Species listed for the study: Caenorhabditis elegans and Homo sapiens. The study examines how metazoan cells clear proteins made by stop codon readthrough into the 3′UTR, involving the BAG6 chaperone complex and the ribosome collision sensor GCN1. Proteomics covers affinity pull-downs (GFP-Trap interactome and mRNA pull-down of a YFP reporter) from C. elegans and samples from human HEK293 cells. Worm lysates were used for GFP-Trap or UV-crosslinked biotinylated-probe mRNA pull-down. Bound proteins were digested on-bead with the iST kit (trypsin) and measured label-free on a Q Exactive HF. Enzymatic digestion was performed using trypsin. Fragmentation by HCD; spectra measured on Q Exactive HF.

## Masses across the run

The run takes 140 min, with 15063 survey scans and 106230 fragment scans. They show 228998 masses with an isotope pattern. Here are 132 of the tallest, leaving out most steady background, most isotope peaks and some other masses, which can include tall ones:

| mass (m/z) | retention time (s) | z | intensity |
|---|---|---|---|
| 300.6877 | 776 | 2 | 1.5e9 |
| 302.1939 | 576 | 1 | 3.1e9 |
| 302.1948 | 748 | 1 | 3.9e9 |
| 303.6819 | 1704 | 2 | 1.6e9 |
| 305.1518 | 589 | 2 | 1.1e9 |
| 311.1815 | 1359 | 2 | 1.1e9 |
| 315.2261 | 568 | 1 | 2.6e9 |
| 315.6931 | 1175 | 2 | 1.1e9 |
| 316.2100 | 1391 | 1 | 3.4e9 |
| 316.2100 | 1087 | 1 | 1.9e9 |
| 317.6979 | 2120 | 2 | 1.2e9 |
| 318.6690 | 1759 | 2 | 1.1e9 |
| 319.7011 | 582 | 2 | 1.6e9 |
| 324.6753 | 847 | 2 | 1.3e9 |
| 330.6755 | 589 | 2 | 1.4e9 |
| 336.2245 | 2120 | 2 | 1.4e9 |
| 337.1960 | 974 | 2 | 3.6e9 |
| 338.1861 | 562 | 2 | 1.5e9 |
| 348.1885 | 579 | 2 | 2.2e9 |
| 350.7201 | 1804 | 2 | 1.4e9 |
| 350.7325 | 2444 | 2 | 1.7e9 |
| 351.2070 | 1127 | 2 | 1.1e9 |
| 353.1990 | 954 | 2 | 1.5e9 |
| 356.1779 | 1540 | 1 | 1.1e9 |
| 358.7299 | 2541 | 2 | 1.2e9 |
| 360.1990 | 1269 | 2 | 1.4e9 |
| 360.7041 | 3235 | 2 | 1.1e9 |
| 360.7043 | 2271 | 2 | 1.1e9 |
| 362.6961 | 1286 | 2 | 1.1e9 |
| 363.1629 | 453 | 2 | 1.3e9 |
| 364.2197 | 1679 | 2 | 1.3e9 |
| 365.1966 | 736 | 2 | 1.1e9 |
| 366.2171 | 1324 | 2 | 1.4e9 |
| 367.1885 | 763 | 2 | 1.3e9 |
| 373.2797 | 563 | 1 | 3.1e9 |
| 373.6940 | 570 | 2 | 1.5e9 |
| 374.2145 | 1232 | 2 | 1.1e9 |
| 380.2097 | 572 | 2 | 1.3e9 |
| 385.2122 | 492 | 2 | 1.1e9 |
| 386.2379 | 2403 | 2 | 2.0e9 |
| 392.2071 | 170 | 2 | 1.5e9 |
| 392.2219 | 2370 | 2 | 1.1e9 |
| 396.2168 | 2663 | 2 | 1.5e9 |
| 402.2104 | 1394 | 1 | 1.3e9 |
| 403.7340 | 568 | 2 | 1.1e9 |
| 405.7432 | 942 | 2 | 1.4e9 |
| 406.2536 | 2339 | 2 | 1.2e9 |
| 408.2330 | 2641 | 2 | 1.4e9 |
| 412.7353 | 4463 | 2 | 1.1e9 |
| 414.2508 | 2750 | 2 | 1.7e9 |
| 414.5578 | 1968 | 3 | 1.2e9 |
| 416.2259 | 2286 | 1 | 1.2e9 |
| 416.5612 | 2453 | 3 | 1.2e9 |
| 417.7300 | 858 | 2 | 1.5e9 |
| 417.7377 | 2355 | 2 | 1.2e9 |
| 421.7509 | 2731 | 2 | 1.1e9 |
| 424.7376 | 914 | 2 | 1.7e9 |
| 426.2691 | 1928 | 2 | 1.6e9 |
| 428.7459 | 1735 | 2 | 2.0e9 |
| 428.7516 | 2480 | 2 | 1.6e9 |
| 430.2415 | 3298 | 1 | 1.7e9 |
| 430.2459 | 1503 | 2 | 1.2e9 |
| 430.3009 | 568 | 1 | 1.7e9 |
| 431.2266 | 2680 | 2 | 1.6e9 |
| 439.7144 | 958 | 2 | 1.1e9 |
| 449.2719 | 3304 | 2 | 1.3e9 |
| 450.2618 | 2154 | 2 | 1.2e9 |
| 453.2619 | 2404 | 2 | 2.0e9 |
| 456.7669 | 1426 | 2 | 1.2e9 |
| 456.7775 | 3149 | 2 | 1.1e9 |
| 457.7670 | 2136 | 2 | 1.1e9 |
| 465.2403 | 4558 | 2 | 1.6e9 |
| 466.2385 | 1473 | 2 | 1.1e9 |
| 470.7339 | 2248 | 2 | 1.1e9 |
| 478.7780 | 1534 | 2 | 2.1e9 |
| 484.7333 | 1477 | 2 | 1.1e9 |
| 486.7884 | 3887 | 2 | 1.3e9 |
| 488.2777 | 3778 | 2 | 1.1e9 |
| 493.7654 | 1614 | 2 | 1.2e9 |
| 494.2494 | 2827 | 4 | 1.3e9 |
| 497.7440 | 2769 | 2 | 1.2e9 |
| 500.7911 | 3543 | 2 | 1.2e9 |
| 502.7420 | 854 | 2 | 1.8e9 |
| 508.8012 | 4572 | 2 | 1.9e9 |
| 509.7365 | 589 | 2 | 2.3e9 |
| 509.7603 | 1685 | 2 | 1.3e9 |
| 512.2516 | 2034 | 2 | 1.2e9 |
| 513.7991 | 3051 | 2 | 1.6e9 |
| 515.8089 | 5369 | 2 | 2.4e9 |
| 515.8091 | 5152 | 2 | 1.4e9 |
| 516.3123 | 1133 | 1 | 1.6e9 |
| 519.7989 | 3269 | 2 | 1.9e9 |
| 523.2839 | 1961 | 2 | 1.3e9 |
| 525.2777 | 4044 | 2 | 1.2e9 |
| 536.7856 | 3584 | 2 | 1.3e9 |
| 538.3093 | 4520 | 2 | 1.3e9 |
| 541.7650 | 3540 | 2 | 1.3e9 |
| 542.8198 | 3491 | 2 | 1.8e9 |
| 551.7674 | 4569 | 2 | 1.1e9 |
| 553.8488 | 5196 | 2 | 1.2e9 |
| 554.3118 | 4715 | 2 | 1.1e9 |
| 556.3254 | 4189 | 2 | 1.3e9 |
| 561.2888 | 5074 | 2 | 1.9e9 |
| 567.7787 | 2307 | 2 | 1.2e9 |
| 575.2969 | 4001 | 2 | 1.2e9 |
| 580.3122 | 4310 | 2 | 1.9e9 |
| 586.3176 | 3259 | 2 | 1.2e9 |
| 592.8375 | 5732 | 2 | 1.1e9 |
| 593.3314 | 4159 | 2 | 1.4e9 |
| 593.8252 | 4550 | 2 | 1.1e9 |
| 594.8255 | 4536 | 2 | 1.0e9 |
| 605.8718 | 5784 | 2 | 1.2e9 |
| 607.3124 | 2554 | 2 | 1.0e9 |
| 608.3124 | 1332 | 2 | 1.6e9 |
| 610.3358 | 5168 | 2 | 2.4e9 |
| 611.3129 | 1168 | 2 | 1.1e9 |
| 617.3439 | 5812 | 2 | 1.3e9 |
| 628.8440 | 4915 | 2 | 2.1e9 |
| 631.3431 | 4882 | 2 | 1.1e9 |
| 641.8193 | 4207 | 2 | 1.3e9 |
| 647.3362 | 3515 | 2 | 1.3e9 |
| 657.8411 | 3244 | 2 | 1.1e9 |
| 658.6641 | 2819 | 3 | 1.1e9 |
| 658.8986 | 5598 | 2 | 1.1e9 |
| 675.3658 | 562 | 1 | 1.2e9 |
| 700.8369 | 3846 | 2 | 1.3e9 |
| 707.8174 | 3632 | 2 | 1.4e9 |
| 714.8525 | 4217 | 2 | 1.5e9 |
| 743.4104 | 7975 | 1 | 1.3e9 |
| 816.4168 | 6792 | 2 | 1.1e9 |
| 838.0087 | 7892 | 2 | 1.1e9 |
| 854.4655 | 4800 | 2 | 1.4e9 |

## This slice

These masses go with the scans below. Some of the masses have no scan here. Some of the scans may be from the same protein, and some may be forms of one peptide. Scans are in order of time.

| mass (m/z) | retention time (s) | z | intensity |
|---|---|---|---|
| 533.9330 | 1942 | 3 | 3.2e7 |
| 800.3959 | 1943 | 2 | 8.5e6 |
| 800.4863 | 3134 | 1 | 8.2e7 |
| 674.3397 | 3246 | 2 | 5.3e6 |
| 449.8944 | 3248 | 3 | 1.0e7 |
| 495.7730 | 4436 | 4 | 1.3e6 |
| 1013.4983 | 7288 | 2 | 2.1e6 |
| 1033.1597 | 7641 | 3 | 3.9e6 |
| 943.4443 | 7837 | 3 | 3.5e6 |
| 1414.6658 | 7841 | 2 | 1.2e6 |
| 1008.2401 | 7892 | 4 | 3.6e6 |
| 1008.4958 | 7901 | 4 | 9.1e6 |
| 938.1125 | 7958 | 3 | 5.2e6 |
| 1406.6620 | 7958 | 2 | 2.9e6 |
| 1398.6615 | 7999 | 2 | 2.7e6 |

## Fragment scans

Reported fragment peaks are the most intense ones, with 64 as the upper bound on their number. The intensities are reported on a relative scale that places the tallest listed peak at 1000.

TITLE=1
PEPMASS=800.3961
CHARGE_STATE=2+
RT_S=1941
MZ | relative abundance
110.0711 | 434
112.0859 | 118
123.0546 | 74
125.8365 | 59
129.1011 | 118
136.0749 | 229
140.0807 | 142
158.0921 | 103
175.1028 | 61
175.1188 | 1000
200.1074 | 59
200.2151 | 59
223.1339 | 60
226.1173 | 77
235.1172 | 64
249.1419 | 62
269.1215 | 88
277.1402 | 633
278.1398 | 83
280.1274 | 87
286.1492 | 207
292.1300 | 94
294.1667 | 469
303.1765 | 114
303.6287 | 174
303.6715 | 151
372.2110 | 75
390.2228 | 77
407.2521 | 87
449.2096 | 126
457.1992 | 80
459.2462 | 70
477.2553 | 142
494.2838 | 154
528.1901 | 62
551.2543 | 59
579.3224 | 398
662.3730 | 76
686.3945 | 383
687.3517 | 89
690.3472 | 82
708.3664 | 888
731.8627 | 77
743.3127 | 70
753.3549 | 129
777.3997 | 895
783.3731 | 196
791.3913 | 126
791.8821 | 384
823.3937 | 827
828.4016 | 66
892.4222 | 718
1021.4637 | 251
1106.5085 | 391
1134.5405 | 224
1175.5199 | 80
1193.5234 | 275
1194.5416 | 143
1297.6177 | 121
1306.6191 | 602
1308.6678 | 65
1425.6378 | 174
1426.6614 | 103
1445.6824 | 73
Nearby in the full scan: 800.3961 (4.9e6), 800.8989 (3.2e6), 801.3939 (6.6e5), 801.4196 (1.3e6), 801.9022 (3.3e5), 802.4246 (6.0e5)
Peptide call: HRLSPADDELYQR
ID confidence: 99%
Protein: NADH dehydrogenase [ubiquinone] 1 alpha subcomplex assembly factor 3 (NDUFAF3, Q9BU61, Homo sapiens)
Ion assignments: 110.07 is imm(H) | 112.09 is imm(R-NH3) | 136.07 is imm(Y) | 158.09 is y1-NH3 | 175.12 is y1 | 277.14 is b2-NH3 | 286.15 is y2-NH3 | 292.13 is internal YQ | 294.17 is b2 | 303.18 is y2 | 390.22 is b3-NH3 | 407.25 is b3 | 449.21 is y3-NH3 | 477.26 is b4-NH3 | 494.28 is b4 | 528.19 is internal PADDE | 579.32 is y4 | 662.37 is b6 | 690.35 is y5-H2O | 708.37 is y5 | 731.86 is y12++ | 777.40 is b7 | 791.39 is precursor-H2O++ | 791.88 is precursor-NH3++ | 823.39 is y6 | 892.42 is b8 | 1021.46 is b9 | 1106.51 is y9 | 1134.54 is b10 | 1175.52 is y10-H2O | 1193.52 is y10 | 1297.62 is b11 | 1306.62 is y11 | 1445.68 is y12-NH3

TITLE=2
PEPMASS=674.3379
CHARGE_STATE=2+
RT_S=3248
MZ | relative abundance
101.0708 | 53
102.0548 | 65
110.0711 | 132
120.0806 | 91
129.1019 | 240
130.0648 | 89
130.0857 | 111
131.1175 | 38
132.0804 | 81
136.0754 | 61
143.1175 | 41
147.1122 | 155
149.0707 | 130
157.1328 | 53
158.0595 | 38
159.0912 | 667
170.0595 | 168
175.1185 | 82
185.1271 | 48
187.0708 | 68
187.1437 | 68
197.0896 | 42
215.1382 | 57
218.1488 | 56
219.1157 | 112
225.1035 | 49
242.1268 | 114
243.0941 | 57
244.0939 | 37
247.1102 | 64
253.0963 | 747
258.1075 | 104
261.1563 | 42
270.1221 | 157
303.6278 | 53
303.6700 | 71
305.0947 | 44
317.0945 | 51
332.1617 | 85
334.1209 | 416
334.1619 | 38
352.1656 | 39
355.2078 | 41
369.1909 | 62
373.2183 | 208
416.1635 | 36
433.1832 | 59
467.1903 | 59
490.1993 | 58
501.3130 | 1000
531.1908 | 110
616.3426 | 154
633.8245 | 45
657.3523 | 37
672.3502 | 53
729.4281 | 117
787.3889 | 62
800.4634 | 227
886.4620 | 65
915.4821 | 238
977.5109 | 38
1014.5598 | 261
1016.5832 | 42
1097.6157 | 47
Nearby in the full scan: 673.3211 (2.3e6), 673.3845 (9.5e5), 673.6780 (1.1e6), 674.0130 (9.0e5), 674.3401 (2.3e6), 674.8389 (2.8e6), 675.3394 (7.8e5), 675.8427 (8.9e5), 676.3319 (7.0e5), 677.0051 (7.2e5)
Peptide call: WM[+15.9949]VDAIDPTRK
ID confidence: 99%
Protein: Outer mitochondrial transmembrane helix translocase (ATAD1, Q8NBU5, Homo sapiens)
Ion assignments: 129.10 is y1-H2O | 130.09 is y1-NH3 | 147.11 is y1 | 157.13 is internal AI-CO | 159.09 is imm(W) | 185.13 is internal AI | 187.07 is internal DA | 219.12 is internal M[+15.9949]V-CO | 247.11 is internal M[+15.9949]V | 270.12 is b2-CH4SO | 334.12 is b2 | 355.21 is internal PTR | 369.19 is b3-CH4SO | 433.18 is b3 | 501.31 is y4 | 616.34 is y5 | 729.43 is y6 | 800.46 is y7 | 915.48 is y8 | 1014.56 is y9

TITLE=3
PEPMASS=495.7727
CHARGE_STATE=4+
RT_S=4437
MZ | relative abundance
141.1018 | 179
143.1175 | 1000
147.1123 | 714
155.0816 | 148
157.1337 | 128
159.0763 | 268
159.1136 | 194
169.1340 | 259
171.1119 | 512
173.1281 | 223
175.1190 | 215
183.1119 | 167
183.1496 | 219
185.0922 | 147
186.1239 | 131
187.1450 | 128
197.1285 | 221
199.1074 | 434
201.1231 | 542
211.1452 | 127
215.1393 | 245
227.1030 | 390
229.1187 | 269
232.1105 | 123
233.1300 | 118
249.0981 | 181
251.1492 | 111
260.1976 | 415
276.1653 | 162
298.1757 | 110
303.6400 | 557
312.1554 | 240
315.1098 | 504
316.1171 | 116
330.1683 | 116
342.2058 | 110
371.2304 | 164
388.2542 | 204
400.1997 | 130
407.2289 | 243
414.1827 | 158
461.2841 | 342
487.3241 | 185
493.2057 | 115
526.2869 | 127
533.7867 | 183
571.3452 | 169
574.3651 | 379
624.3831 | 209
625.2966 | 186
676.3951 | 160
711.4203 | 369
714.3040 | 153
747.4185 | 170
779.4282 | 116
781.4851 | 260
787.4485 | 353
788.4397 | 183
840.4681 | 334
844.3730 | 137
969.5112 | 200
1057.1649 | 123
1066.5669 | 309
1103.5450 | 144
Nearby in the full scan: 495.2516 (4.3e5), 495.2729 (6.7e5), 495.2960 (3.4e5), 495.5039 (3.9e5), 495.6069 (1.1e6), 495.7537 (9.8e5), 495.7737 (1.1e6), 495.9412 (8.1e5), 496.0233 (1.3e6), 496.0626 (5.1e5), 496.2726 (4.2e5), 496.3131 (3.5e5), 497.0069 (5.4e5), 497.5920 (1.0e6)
Peptide call: LDITTLTGVPEEHIK[+57.0215]TR
ID confidence: 90%
Protein: NADH dehydrogenase [ubiquinone] iron-sulfur protein 4, mitochondrial (NDUFS4, O43181, Homo sapiens)
Ion assignments: 175.12 is y1 | 201.12 is a2 | 229.12 is b2 | 276.17 is y2 | 312.16 is internal DIT-H2O | 330.17 is internal DIT | 342.21 is b3 | 371.23 is internal LTGV | 461.28 is y3 | 493.21 is internal PEEH | 526.29 is b5-H2O | 533.79 is y8++ | 574.37 is y4 | 711.42 is y5 | 840.47 is y6 | 969.51 is y7 | 1066.57 is y8

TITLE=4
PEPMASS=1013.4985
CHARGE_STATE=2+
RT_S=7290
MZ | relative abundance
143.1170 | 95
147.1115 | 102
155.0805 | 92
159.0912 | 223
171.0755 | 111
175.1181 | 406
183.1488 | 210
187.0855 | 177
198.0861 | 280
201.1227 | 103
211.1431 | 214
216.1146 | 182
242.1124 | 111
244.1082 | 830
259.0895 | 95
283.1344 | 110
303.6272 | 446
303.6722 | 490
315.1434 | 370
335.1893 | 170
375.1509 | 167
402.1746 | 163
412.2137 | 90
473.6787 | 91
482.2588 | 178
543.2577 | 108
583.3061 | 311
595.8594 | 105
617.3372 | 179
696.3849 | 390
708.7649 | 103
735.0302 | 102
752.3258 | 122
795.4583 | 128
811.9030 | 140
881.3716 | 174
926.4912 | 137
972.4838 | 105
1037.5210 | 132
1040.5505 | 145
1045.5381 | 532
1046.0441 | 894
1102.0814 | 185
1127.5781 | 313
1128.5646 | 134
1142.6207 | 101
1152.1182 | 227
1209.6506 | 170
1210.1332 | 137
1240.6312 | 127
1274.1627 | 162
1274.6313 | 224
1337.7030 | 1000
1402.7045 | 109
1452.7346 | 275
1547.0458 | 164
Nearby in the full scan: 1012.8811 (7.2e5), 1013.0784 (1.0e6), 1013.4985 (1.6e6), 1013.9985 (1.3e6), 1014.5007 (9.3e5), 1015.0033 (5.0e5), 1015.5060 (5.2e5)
Peptide call: GWASTADPLSNMVLTFSTK
ID confidence: 99%
Protein: NADH dehydrogenase [ubiquinone] iron-sulfur protein 4, mitochondrial (NDUFS4, O43181, Homo sapiens)
Ion assignments: 147.11 is y1 | 159.09 is imm(W) | 216.11 is a2 | 244.11 is b2 | 315.14 is b3 | 335.19 is y3 | 375.15 is internal STAD | 402.17 is b4 | 412.21 is internal PLSN | 482.26 is y4 | 543.26 is internal PLSNM | 583.31 is y5 | 696.38 is y6 | 795.46 is y7 | 926.49 is y8 | 1040.55 is y9 | 1127.58 is y10 | 1240.63 is y11 | 1337.70 is y12 | 1452.73 is y13

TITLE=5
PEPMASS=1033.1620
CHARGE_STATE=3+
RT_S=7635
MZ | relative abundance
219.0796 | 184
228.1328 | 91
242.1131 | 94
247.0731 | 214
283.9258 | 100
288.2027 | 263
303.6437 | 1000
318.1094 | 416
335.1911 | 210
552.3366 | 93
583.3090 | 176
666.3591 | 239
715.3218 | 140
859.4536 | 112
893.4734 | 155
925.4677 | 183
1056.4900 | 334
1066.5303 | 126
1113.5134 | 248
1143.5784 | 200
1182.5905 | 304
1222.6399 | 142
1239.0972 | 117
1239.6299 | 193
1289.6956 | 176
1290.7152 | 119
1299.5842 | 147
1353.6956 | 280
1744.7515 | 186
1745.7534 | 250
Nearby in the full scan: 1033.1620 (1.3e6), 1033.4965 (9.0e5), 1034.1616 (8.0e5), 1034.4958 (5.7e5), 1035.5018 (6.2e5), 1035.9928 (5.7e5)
Peptide call: ERWENPLMGWASTADPLSNM[+15.9949]VLTFSTK
ID confidence: 90%
Protein: NADH dehydrogenase [ubiquinone] iron-sulfur protein 4, mitochondrial (NDUFS4, O43181, Homo sapiens)
Ion assignments: 335.19 is y3 | 583.31 is y5 | 715.32 is b5 | 925.47 is b7 | 1056.49 is b8 | 1113.51 is b9 | 1143.58 is y10 | 1239.63 is y11-NH3 | 1299.58 is b10 | 1353.70 is y12 | 1744.75 is b15 | 1745.75 is b15 isotope

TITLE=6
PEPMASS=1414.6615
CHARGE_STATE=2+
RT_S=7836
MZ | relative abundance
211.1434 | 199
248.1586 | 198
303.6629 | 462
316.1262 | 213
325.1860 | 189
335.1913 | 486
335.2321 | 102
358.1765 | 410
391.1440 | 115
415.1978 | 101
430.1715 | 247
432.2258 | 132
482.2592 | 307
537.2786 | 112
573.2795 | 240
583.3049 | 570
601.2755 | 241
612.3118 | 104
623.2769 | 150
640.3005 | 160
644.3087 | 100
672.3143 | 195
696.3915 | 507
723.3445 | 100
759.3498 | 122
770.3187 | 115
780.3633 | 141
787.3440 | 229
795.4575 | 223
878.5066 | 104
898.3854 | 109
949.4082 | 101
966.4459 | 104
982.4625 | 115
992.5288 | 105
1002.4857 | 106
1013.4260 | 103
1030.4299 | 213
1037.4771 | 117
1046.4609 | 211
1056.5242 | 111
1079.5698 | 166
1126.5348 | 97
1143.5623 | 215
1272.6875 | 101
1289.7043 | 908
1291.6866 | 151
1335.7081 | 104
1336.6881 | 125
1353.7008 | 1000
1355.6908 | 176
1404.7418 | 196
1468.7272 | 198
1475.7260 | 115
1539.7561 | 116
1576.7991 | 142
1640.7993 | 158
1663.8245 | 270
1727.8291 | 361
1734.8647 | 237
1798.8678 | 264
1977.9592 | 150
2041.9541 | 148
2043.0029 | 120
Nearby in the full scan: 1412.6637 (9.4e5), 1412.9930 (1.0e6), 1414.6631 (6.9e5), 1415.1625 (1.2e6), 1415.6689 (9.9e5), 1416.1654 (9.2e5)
Against scan 5, the neutral mass is about 269.16 Da lighter. The peaks in common include scan 5's y3, y5, y10 and y12. Shifted by that mass: scan 5's b8 to 787.34 (b6 here), b10 to 1030.43 (b8 here).
Peptide call: WENPLM[+15.9949]GWASTADPLSNM[+15.9949]VLTFSTK
ID confidence: 99%
Protein: NADH dehydrogenase [ubiquinone] iron-sulfur protein 4, mitochondrial (NDUFS4, O43181, Homo sapiens)
Ion assignments: 211.14 is internal PL | 248.16 is y2 | 316.13 is b2 | 325.19 is internal NPL | 335.19 is y3 | 358.18 is internal PLM[+15.9949] | 415.20 is internal PLM[+15.9949]G | 430.17 is b3 | 482.26 is y4 | 583.30 is y5 | 601.28 is internal PLM[+15.9949]GW | 612.31 is a5 | 623.28 is b5-NH3 | 640.30 is b5 | 672.31 is internal PLM[+15.9949]GWA | 696.39 is y6 | 723.34 is b6-CH4SO | 770.32 is b6-NH3 | 780.36 is b7-CH4SO | 787.34 is b6 | 795.46 is y7 | 966.45 is b8-CH4SO | 992.53 is y9-CH4SO | 1013.43 is b8-NH3 | 1030.43 is b8 | 1037.48 is b9-CH4SO | 1056.52 is y9 | 1079.57 is y10-CH4SO | 1126.53 is y10-NH3 | 1143.56 is y10 | 1289.70 is y12-CH4SO | 1335.71 is y12-H2O | 1336.69 is y12-NH3 | 1353.70 is y12 | 1468.73 is y13 | 1539.76 is y14 | 1640.80 is y15 | 1727.83 is y16 | 1798.87 is y17 | 2041.95 is y19

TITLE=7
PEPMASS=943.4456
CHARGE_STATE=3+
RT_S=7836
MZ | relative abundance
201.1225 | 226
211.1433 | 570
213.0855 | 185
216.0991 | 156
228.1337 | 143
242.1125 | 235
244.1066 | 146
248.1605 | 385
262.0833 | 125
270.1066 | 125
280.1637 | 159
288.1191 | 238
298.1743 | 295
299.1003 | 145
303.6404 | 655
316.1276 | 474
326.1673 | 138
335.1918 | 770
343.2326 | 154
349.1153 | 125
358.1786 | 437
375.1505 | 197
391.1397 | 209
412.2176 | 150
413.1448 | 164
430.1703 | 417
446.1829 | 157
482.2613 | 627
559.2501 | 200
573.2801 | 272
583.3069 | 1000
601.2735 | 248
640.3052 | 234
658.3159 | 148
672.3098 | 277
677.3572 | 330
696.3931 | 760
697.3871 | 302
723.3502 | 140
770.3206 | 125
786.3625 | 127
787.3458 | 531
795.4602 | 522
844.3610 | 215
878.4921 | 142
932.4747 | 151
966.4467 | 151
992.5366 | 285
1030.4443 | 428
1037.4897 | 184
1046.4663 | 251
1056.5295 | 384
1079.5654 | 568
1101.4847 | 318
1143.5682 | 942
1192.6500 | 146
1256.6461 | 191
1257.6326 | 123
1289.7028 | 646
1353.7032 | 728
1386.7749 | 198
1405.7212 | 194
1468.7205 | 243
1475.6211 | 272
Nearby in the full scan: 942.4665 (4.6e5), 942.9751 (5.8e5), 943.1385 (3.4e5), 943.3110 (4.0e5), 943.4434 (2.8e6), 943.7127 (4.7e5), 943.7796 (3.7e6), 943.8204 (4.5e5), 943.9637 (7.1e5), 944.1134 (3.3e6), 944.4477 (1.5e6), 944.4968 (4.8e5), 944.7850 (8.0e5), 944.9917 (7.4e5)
The same neutral mass as scan 6, in a different charge state and at about the same time. Recurring here: that scan's y4, y5, y6, y7, y9, y10, y12 and y13.
Peptide call: WENPLM[+15.9949]GWASTADPLSNM[+15.9949]VLTFSTK
ID confidence: 99%
Protein: NADH dehydrogenase [ubiquinone] iron-sulfur protein 4, mitochondrial (NDUFS4, O43181, Homo sapiens)
Ion assignments: 201.12 is internal LS | 211.14 is internal PL | 213.09 is internal DP | 244.11 is internal GW | 248.16 is y2 | 262.08 is internal NM[+15.9949] | 270.11 is internal TAD-H2O | 280.16 is internal PLS-H2O | 288.12 is internal TAD | 298.17 is internal PLS | 316.13 is b2 | 326.17 is internal DPL | 335.19 is y3 | 349.12 is internal SNM[+15.9949] | 358.18 is internal PLM[+15.9949] | 375.15 is internal STAD | 391.14 is internal M[+15.9949]GW | 412.22 is internal PLSN | 413.14 is b3-NH3 | 430.17 is b3 | 482.26 is y4 | 559.25 is internal PLSNM[+15.9949] | 583.31 is y5 | 640.31 is b5 | 677.36 is y12++ | 696.39 is y6 | 770.32 is b6-NH3 | 787.35 is b6 | 795.46 is y7 | 844.36 is b7 | 878.49 is y8-CH4SO | 966.45 is b8-CH4SO | 992.54 is y9-CH4SO | 1030.44 is b8 | 1056.53 is y9 | 1079.57 is y10-CH4SO | 1101.48 is b9 | 1143.57 is y10 | 1192.65 is y11-CH4SO | 1256.65 is y11 | 1289.70 is y12-CH4SO | 1353.70 is y12 | 1468.72 is y13 | 1475.62 is b13

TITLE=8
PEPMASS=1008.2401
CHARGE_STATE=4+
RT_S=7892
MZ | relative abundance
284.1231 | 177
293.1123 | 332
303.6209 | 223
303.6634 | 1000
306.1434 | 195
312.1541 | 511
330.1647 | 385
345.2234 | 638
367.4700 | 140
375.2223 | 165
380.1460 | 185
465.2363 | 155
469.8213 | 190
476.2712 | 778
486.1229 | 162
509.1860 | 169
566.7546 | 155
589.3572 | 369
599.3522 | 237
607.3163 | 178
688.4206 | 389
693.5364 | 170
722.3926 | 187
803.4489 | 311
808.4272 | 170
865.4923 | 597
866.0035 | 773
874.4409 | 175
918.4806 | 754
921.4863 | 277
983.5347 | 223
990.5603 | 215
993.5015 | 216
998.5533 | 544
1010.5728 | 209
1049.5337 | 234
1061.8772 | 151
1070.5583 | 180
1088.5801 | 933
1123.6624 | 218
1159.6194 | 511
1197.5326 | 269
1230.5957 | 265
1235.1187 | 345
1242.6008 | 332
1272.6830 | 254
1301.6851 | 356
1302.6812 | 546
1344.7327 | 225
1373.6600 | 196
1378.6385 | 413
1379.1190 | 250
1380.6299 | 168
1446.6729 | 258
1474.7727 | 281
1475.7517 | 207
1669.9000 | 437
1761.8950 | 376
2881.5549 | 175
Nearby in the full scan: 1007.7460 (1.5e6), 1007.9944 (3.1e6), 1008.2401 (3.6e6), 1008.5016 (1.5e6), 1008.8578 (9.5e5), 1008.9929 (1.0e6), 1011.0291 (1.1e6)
Peptide call: LSEYEMSIAAHLVDPLNM[+15.9949]HVTWSDIAGLDDVITDLK as its M+2 isotope
ID confidence: 70%
Runners-up: LSEYEM[+15.9949]SIAAHLVDPLNMHVTWSDIAGLDDVITDLK as its M+2 isotope - 10%; LSEYEMSIAAHLVDPLN[+0.9840]M[+15.9949]HVTWSDIAGLDDVITDLK as its M+1 isotope - 10%; anything else - 10%
Protein: Outer mitochondrial transmembrane helix translocase (ATAD1, Q8NBU5, Homo sapiens)
Ion assignments, assuming the first: 312.15 is b3-H2O | 330.16 is b3 | 375.22 is y3 | 380.15 is internal SEY | 476.27 is y4 | 509.19 is internal SEYE | 589.36 is y5 | 688.42 is y6 | 803.45 is y7 | 918.48 is y8 | 1070.56 is y10-H2O | 1088.58 is y10 | 1159.62 is y11 | 1235.12 is y22++ | 1272.68 is y12 | 1378.64 is b24++ | 1474.77 is y14 | 1761.90 is y16

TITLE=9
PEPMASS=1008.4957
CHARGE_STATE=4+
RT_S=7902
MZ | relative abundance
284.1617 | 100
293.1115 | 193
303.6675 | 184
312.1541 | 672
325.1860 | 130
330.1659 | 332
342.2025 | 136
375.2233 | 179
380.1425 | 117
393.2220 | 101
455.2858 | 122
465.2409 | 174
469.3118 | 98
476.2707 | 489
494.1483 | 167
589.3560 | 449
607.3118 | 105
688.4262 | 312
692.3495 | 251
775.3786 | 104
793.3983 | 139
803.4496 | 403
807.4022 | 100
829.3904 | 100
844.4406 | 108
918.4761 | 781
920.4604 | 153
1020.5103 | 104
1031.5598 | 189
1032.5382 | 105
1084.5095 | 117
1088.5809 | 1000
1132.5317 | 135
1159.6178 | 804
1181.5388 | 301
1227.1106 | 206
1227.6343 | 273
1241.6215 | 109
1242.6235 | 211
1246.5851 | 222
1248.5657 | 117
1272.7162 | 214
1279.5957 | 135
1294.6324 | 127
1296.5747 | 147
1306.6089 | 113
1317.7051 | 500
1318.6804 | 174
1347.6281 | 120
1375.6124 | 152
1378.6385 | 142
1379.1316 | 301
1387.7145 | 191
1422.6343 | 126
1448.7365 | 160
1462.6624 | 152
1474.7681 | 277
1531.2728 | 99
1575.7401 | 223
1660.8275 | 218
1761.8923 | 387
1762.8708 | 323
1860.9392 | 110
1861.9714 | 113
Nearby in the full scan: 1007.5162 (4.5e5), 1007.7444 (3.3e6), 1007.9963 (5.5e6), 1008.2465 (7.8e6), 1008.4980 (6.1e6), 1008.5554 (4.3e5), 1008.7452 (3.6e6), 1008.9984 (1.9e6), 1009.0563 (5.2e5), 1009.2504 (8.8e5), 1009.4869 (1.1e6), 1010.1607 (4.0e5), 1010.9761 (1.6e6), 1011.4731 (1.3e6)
Peptide call: LSEYEM[+15.9949]SIAAHLVDPLNMHVTWSDIAGLDDVITDLK as its M+3 isotope
ID confidence: 95%
Protein: Outer mitochondrial transmembrane helix translocase (ATAD1, Q8NBU5, Homo sapiens)
Ion assignments: 293.11 is internal EY | 312.15 is b3-H2O | 325.19 is internal PLN | 330.17 is b3 | 375.22 is y3 | 380.14 is internal SEY | 393.22 is y7-H2O++ | 476.27 is y4 | 589.36 is y5 | 688.43 is y6 | 692.35 is internal PLNMHV | 803.45 is y7 | 918.48 is y8 | 1020.51 is y28+++ | 1031.56 is y9 | 1084.51 is b19++ | 1088.58 is y10 | 1159.62 is y11 | 1227.11 is y22++ | 1248.57 is b11 | 1272.72 is y12 | 1294.63 is b35+++ | 1378.64 is b24++ | 1379.13 is b24++ isotope | 1387.71 is y13 | 1474.77 is y14 | 1575.74 is b14 | 1660.83 is y15 | 1761.89 is y16 | 1860.94 is y17

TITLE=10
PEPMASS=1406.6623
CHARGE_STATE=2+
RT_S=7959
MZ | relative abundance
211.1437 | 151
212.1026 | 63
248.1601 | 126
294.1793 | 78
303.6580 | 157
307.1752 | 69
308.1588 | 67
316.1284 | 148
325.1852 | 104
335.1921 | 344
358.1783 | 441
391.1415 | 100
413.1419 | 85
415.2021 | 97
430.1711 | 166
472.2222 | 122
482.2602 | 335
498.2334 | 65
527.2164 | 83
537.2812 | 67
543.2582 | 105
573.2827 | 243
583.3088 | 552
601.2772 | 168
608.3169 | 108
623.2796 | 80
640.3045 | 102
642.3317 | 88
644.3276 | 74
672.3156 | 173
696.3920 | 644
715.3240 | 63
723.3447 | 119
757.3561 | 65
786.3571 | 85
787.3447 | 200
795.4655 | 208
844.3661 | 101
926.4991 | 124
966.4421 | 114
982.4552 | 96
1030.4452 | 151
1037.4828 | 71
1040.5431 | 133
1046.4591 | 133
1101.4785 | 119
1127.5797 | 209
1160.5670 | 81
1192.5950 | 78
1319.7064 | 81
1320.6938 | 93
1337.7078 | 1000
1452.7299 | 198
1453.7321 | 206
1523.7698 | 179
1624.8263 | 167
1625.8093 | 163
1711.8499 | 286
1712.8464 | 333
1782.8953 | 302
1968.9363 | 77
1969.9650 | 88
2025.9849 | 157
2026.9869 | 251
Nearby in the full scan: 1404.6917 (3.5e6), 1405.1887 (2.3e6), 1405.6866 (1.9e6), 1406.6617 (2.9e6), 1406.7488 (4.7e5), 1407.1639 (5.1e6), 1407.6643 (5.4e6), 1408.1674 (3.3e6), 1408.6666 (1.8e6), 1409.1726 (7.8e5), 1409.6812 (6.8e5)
Relative to scan 6, the neutral mass is about 16.00 Da lighter. The peaks in common include scan 6's b6, b8, y2, y3, y4, y5, y6 and y7. Shifted by that mass: scan 6's y9 to 1040.54, y10 to 1127.58, y12 to 1337.71, y13 to 1452.73, y14 to 1523.77.
Peptide call: WENPLM[+15.9949]GWASTADPLSNMVLTFSTK
ID confidence: 99%
Protein: NADH dehydrogenase [ubiquinone] iron-sulfur protein 4, mitochondrial (NDUFS4, O43181, Homo sapiens)
Ion assignments: 211.14 is internal PL | 212.10 is internal NP | 248.16 is y2 | 316.13 is b2 | 325.19 is internal NPL | 335.19 is y3 | 358.18 is internal PLM[+15.9949] | 391.14 is internal M[+15.9949]GW | 413.14 is b3-NH3 | 415.20 is internal PLM[+15.9949]G | 430.17 is b3 | 472.22 is internal NPLM[+15.9949] | 482.26 is y4 | 527.22 is b4 | 543.26 is internal PLSNM | 583.31 is y5 | 601.28 is internal PLM[+15.9949]GW | 623.28 is b5-NH3 | 640.30 is b5 | 642.33 is internal PLSNMV | 672.32 is internal PLM[+15.9949]GWA | 696.39 is y6 | 723.34 is b6-CH4SO | 787.34 is b6 | 795.47 is y7 | 844.37 is b7 | 926.50 is y8 | 966.44 is b8-CH4SO | 1030.45 is b8 | 1037.48 is b9-CH4SO | 1040.54 is y9 | 1101.48 is b9 | 1127.58 is y10 | 1319.71 is y12-H2O | 1320.69 is y12-NH3 | 1337.71 is y12 | 1452.73 is y13 | 1453.73 is y13 isotope | 1523.77 is y14 | 1624.83 is y15 | 1711.85 is y16 | 1712.85 is y16 isotope | 1782.90 is y17 | 2025.98 is y19 | 2026.99 is y19 isotope

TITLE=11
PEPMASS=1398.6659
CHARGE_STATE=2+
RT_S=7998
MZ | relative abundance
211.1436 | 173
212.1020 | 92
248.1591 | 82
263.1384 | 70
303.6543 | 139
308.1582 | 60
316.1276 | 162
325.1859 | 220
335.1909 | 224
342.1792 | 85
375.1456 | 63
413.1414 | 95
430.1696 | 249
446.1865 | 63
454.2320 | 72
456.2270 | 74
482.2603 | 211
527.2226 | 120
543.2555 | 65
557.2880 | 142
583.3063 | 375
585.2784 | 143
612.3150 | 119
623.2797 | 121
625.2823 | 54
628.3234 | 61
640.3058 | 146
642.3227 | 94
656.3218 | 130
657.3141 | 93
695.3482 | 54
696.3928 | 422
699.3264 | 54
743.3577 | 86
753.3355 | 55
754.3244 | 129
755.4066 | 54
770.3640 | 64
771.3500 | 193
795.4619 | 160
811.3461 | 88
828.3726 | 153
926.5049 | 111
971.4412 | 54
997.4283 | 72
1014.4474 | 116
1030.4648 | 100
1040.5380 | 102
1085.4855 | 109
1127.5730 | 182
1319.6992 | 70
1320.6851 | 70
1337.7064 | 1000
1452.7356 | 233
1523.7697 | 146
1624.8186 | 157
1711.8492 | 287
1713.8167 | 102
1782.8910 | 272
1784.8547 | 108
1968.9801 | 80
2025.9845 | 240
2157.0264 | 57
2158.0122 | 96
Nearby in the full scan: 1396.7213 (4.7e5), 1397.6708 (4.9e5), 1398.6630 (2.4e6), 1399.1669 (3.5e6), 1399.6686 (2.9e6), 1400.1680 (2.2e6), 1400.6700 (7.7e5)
Compared with scan 10, this peptide measures about 15.99 Da lighter. Recurring here: that scan's y10, y12, y13, y14, y15, y16, y17 and y19. Moved by the same mass: that scan's b6 to 771.35, b7 to 828.37, b8 to 1014.45, b9 to 1085.49.
Peptide call: WENPLMGWASTADPLSNMVLTFSTK
ID confidence: 99%
Protein: NADH dehydrogenase [ubiquinone] iron-sulfur protein 4, mitochondrial (NDUFS4, O43181, Homo sapiens)
Ion assignments: 211.14 is internal PL | 212.10 is internal NP | 248.16 is y2 | 316.13 is b2 | 325.19 is internal NPL | 335.19 is y3 | 375.15 is internal MGW | 413.14 is b3-NH3 | 430.17 is b3 | 446.19 is internal MGWA | 456.23 is internal NPLM | 482.26 is y4 | 527.22 is b4 | 543.26 is internal PLSNM | 583.31 is y5 | 612.32 is a5 | 623.28 is b5-NH3 | 640.31 is b5 | 642.32 is internal PLSNMV | 656.32 is internal PLMGWA | 696.39 is y6 | 753.34 is b6-H2O | 754.32 is b6-NH3 | 771.35 is b6 | 795.46 is y7 | 811.35 is b7-NH3 | 828.37 is b7 | 926.50 is y8 | 997.43 is b8-NH3 | 1014.45 is b8 | 1040.54 is y9 | 1085.49 is b9 | 1127.57 is y10 | 1319.70 is y12-H2O | 1320.69 is y12-NH3 | 1337.71 is y12 | 1452.74 is y13 | 1523.77 is y14 | 1624.82 is y15 | 1711.85 is y16 | 1782.89 is y17 | 1968.98 is y18 | 2025.98 is y19 | 2157.03 is y20 | 2158.01 is y20 isotope

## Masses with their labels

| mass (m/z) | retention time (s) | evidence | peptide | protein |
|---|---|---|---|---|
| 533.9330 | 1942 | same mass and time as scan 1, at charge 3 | HRLSPADDELYQR | NDUFAF3 |
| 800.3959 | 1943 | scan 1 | HRLSPADDELYQR | NDUFAF3 |
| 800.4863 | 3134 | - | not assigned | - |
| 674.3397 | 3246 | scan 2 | WM[+15.9949]VDAIDPTRK | ATAD1 |
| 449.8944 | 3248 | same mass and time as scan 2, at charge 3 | WM[+15.9949]VDAIDPTRK | ATAD1 |
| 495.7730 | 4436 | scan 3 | LDITTLTGVPEEHIK[+57.0215]TR | NDUFS4 |
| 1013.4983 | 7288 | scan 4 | GWASTADPLSNMVLTFSTK | NDUFS4 |
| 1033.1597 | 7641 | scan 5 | ERWENPLMGWASTADPLSNM[+15.9949]VLTFSTK | NDUFS4 |
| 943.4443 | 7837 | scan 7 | WENPLM[+15.9949]GWASTADPLSNM[+15.9949]VLTFSTK | NDUFS4 |
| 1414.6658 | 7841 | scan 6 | WENPLM[+15.9949]GWASTADPLSNM[+15.9949]VLTFSTK | NDUFS4 |
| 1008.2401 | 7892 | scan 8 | LSEYEMSIAAHLVDPLNM[+15.9949]HVTWSDIAGLDDVITDLK as its M+2 isotope (modification uncertain) | ATAD1 |
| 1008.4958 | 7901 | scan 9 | LSEYEM[+15.9949]SIAAHLVDPLNMHVTWSDIAGLDDVITDLK as its M+3 isotope | ATAD1 |
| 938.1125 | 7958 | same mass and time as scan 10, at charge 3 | WENPLM[+15.9949]GWASTADPLSNMVLTFSTK | NDUFS4 |
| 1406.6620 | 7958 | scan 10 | WENPLM[+15.9949]GWASTADPLSNMVLTFSTK | NDUFS4 |
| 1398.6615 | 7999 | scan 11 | WENPLMGWASTADPLSNMVLTFSTK | NDUFS4 |

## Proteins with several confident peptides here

- Scans 2, 8 and 9: 2 peptides of Outer mitochondrial transmembrane helix translocase (ATAD1, Q8NBU5, Homo sapiens). These scans cover residues 36-46 and 69-104 of its 361 residues.
- Scans 3, 4, 5, 6, 7, 10 and 11: 4 peptides of NADH dehydrogenase [ubiquinone] iron-sulfur protein 4, mitochondrial (NDUFS4, O43181, Homo sapiens). These scans cover residues 59-75 and 105-131 of its 175 residues.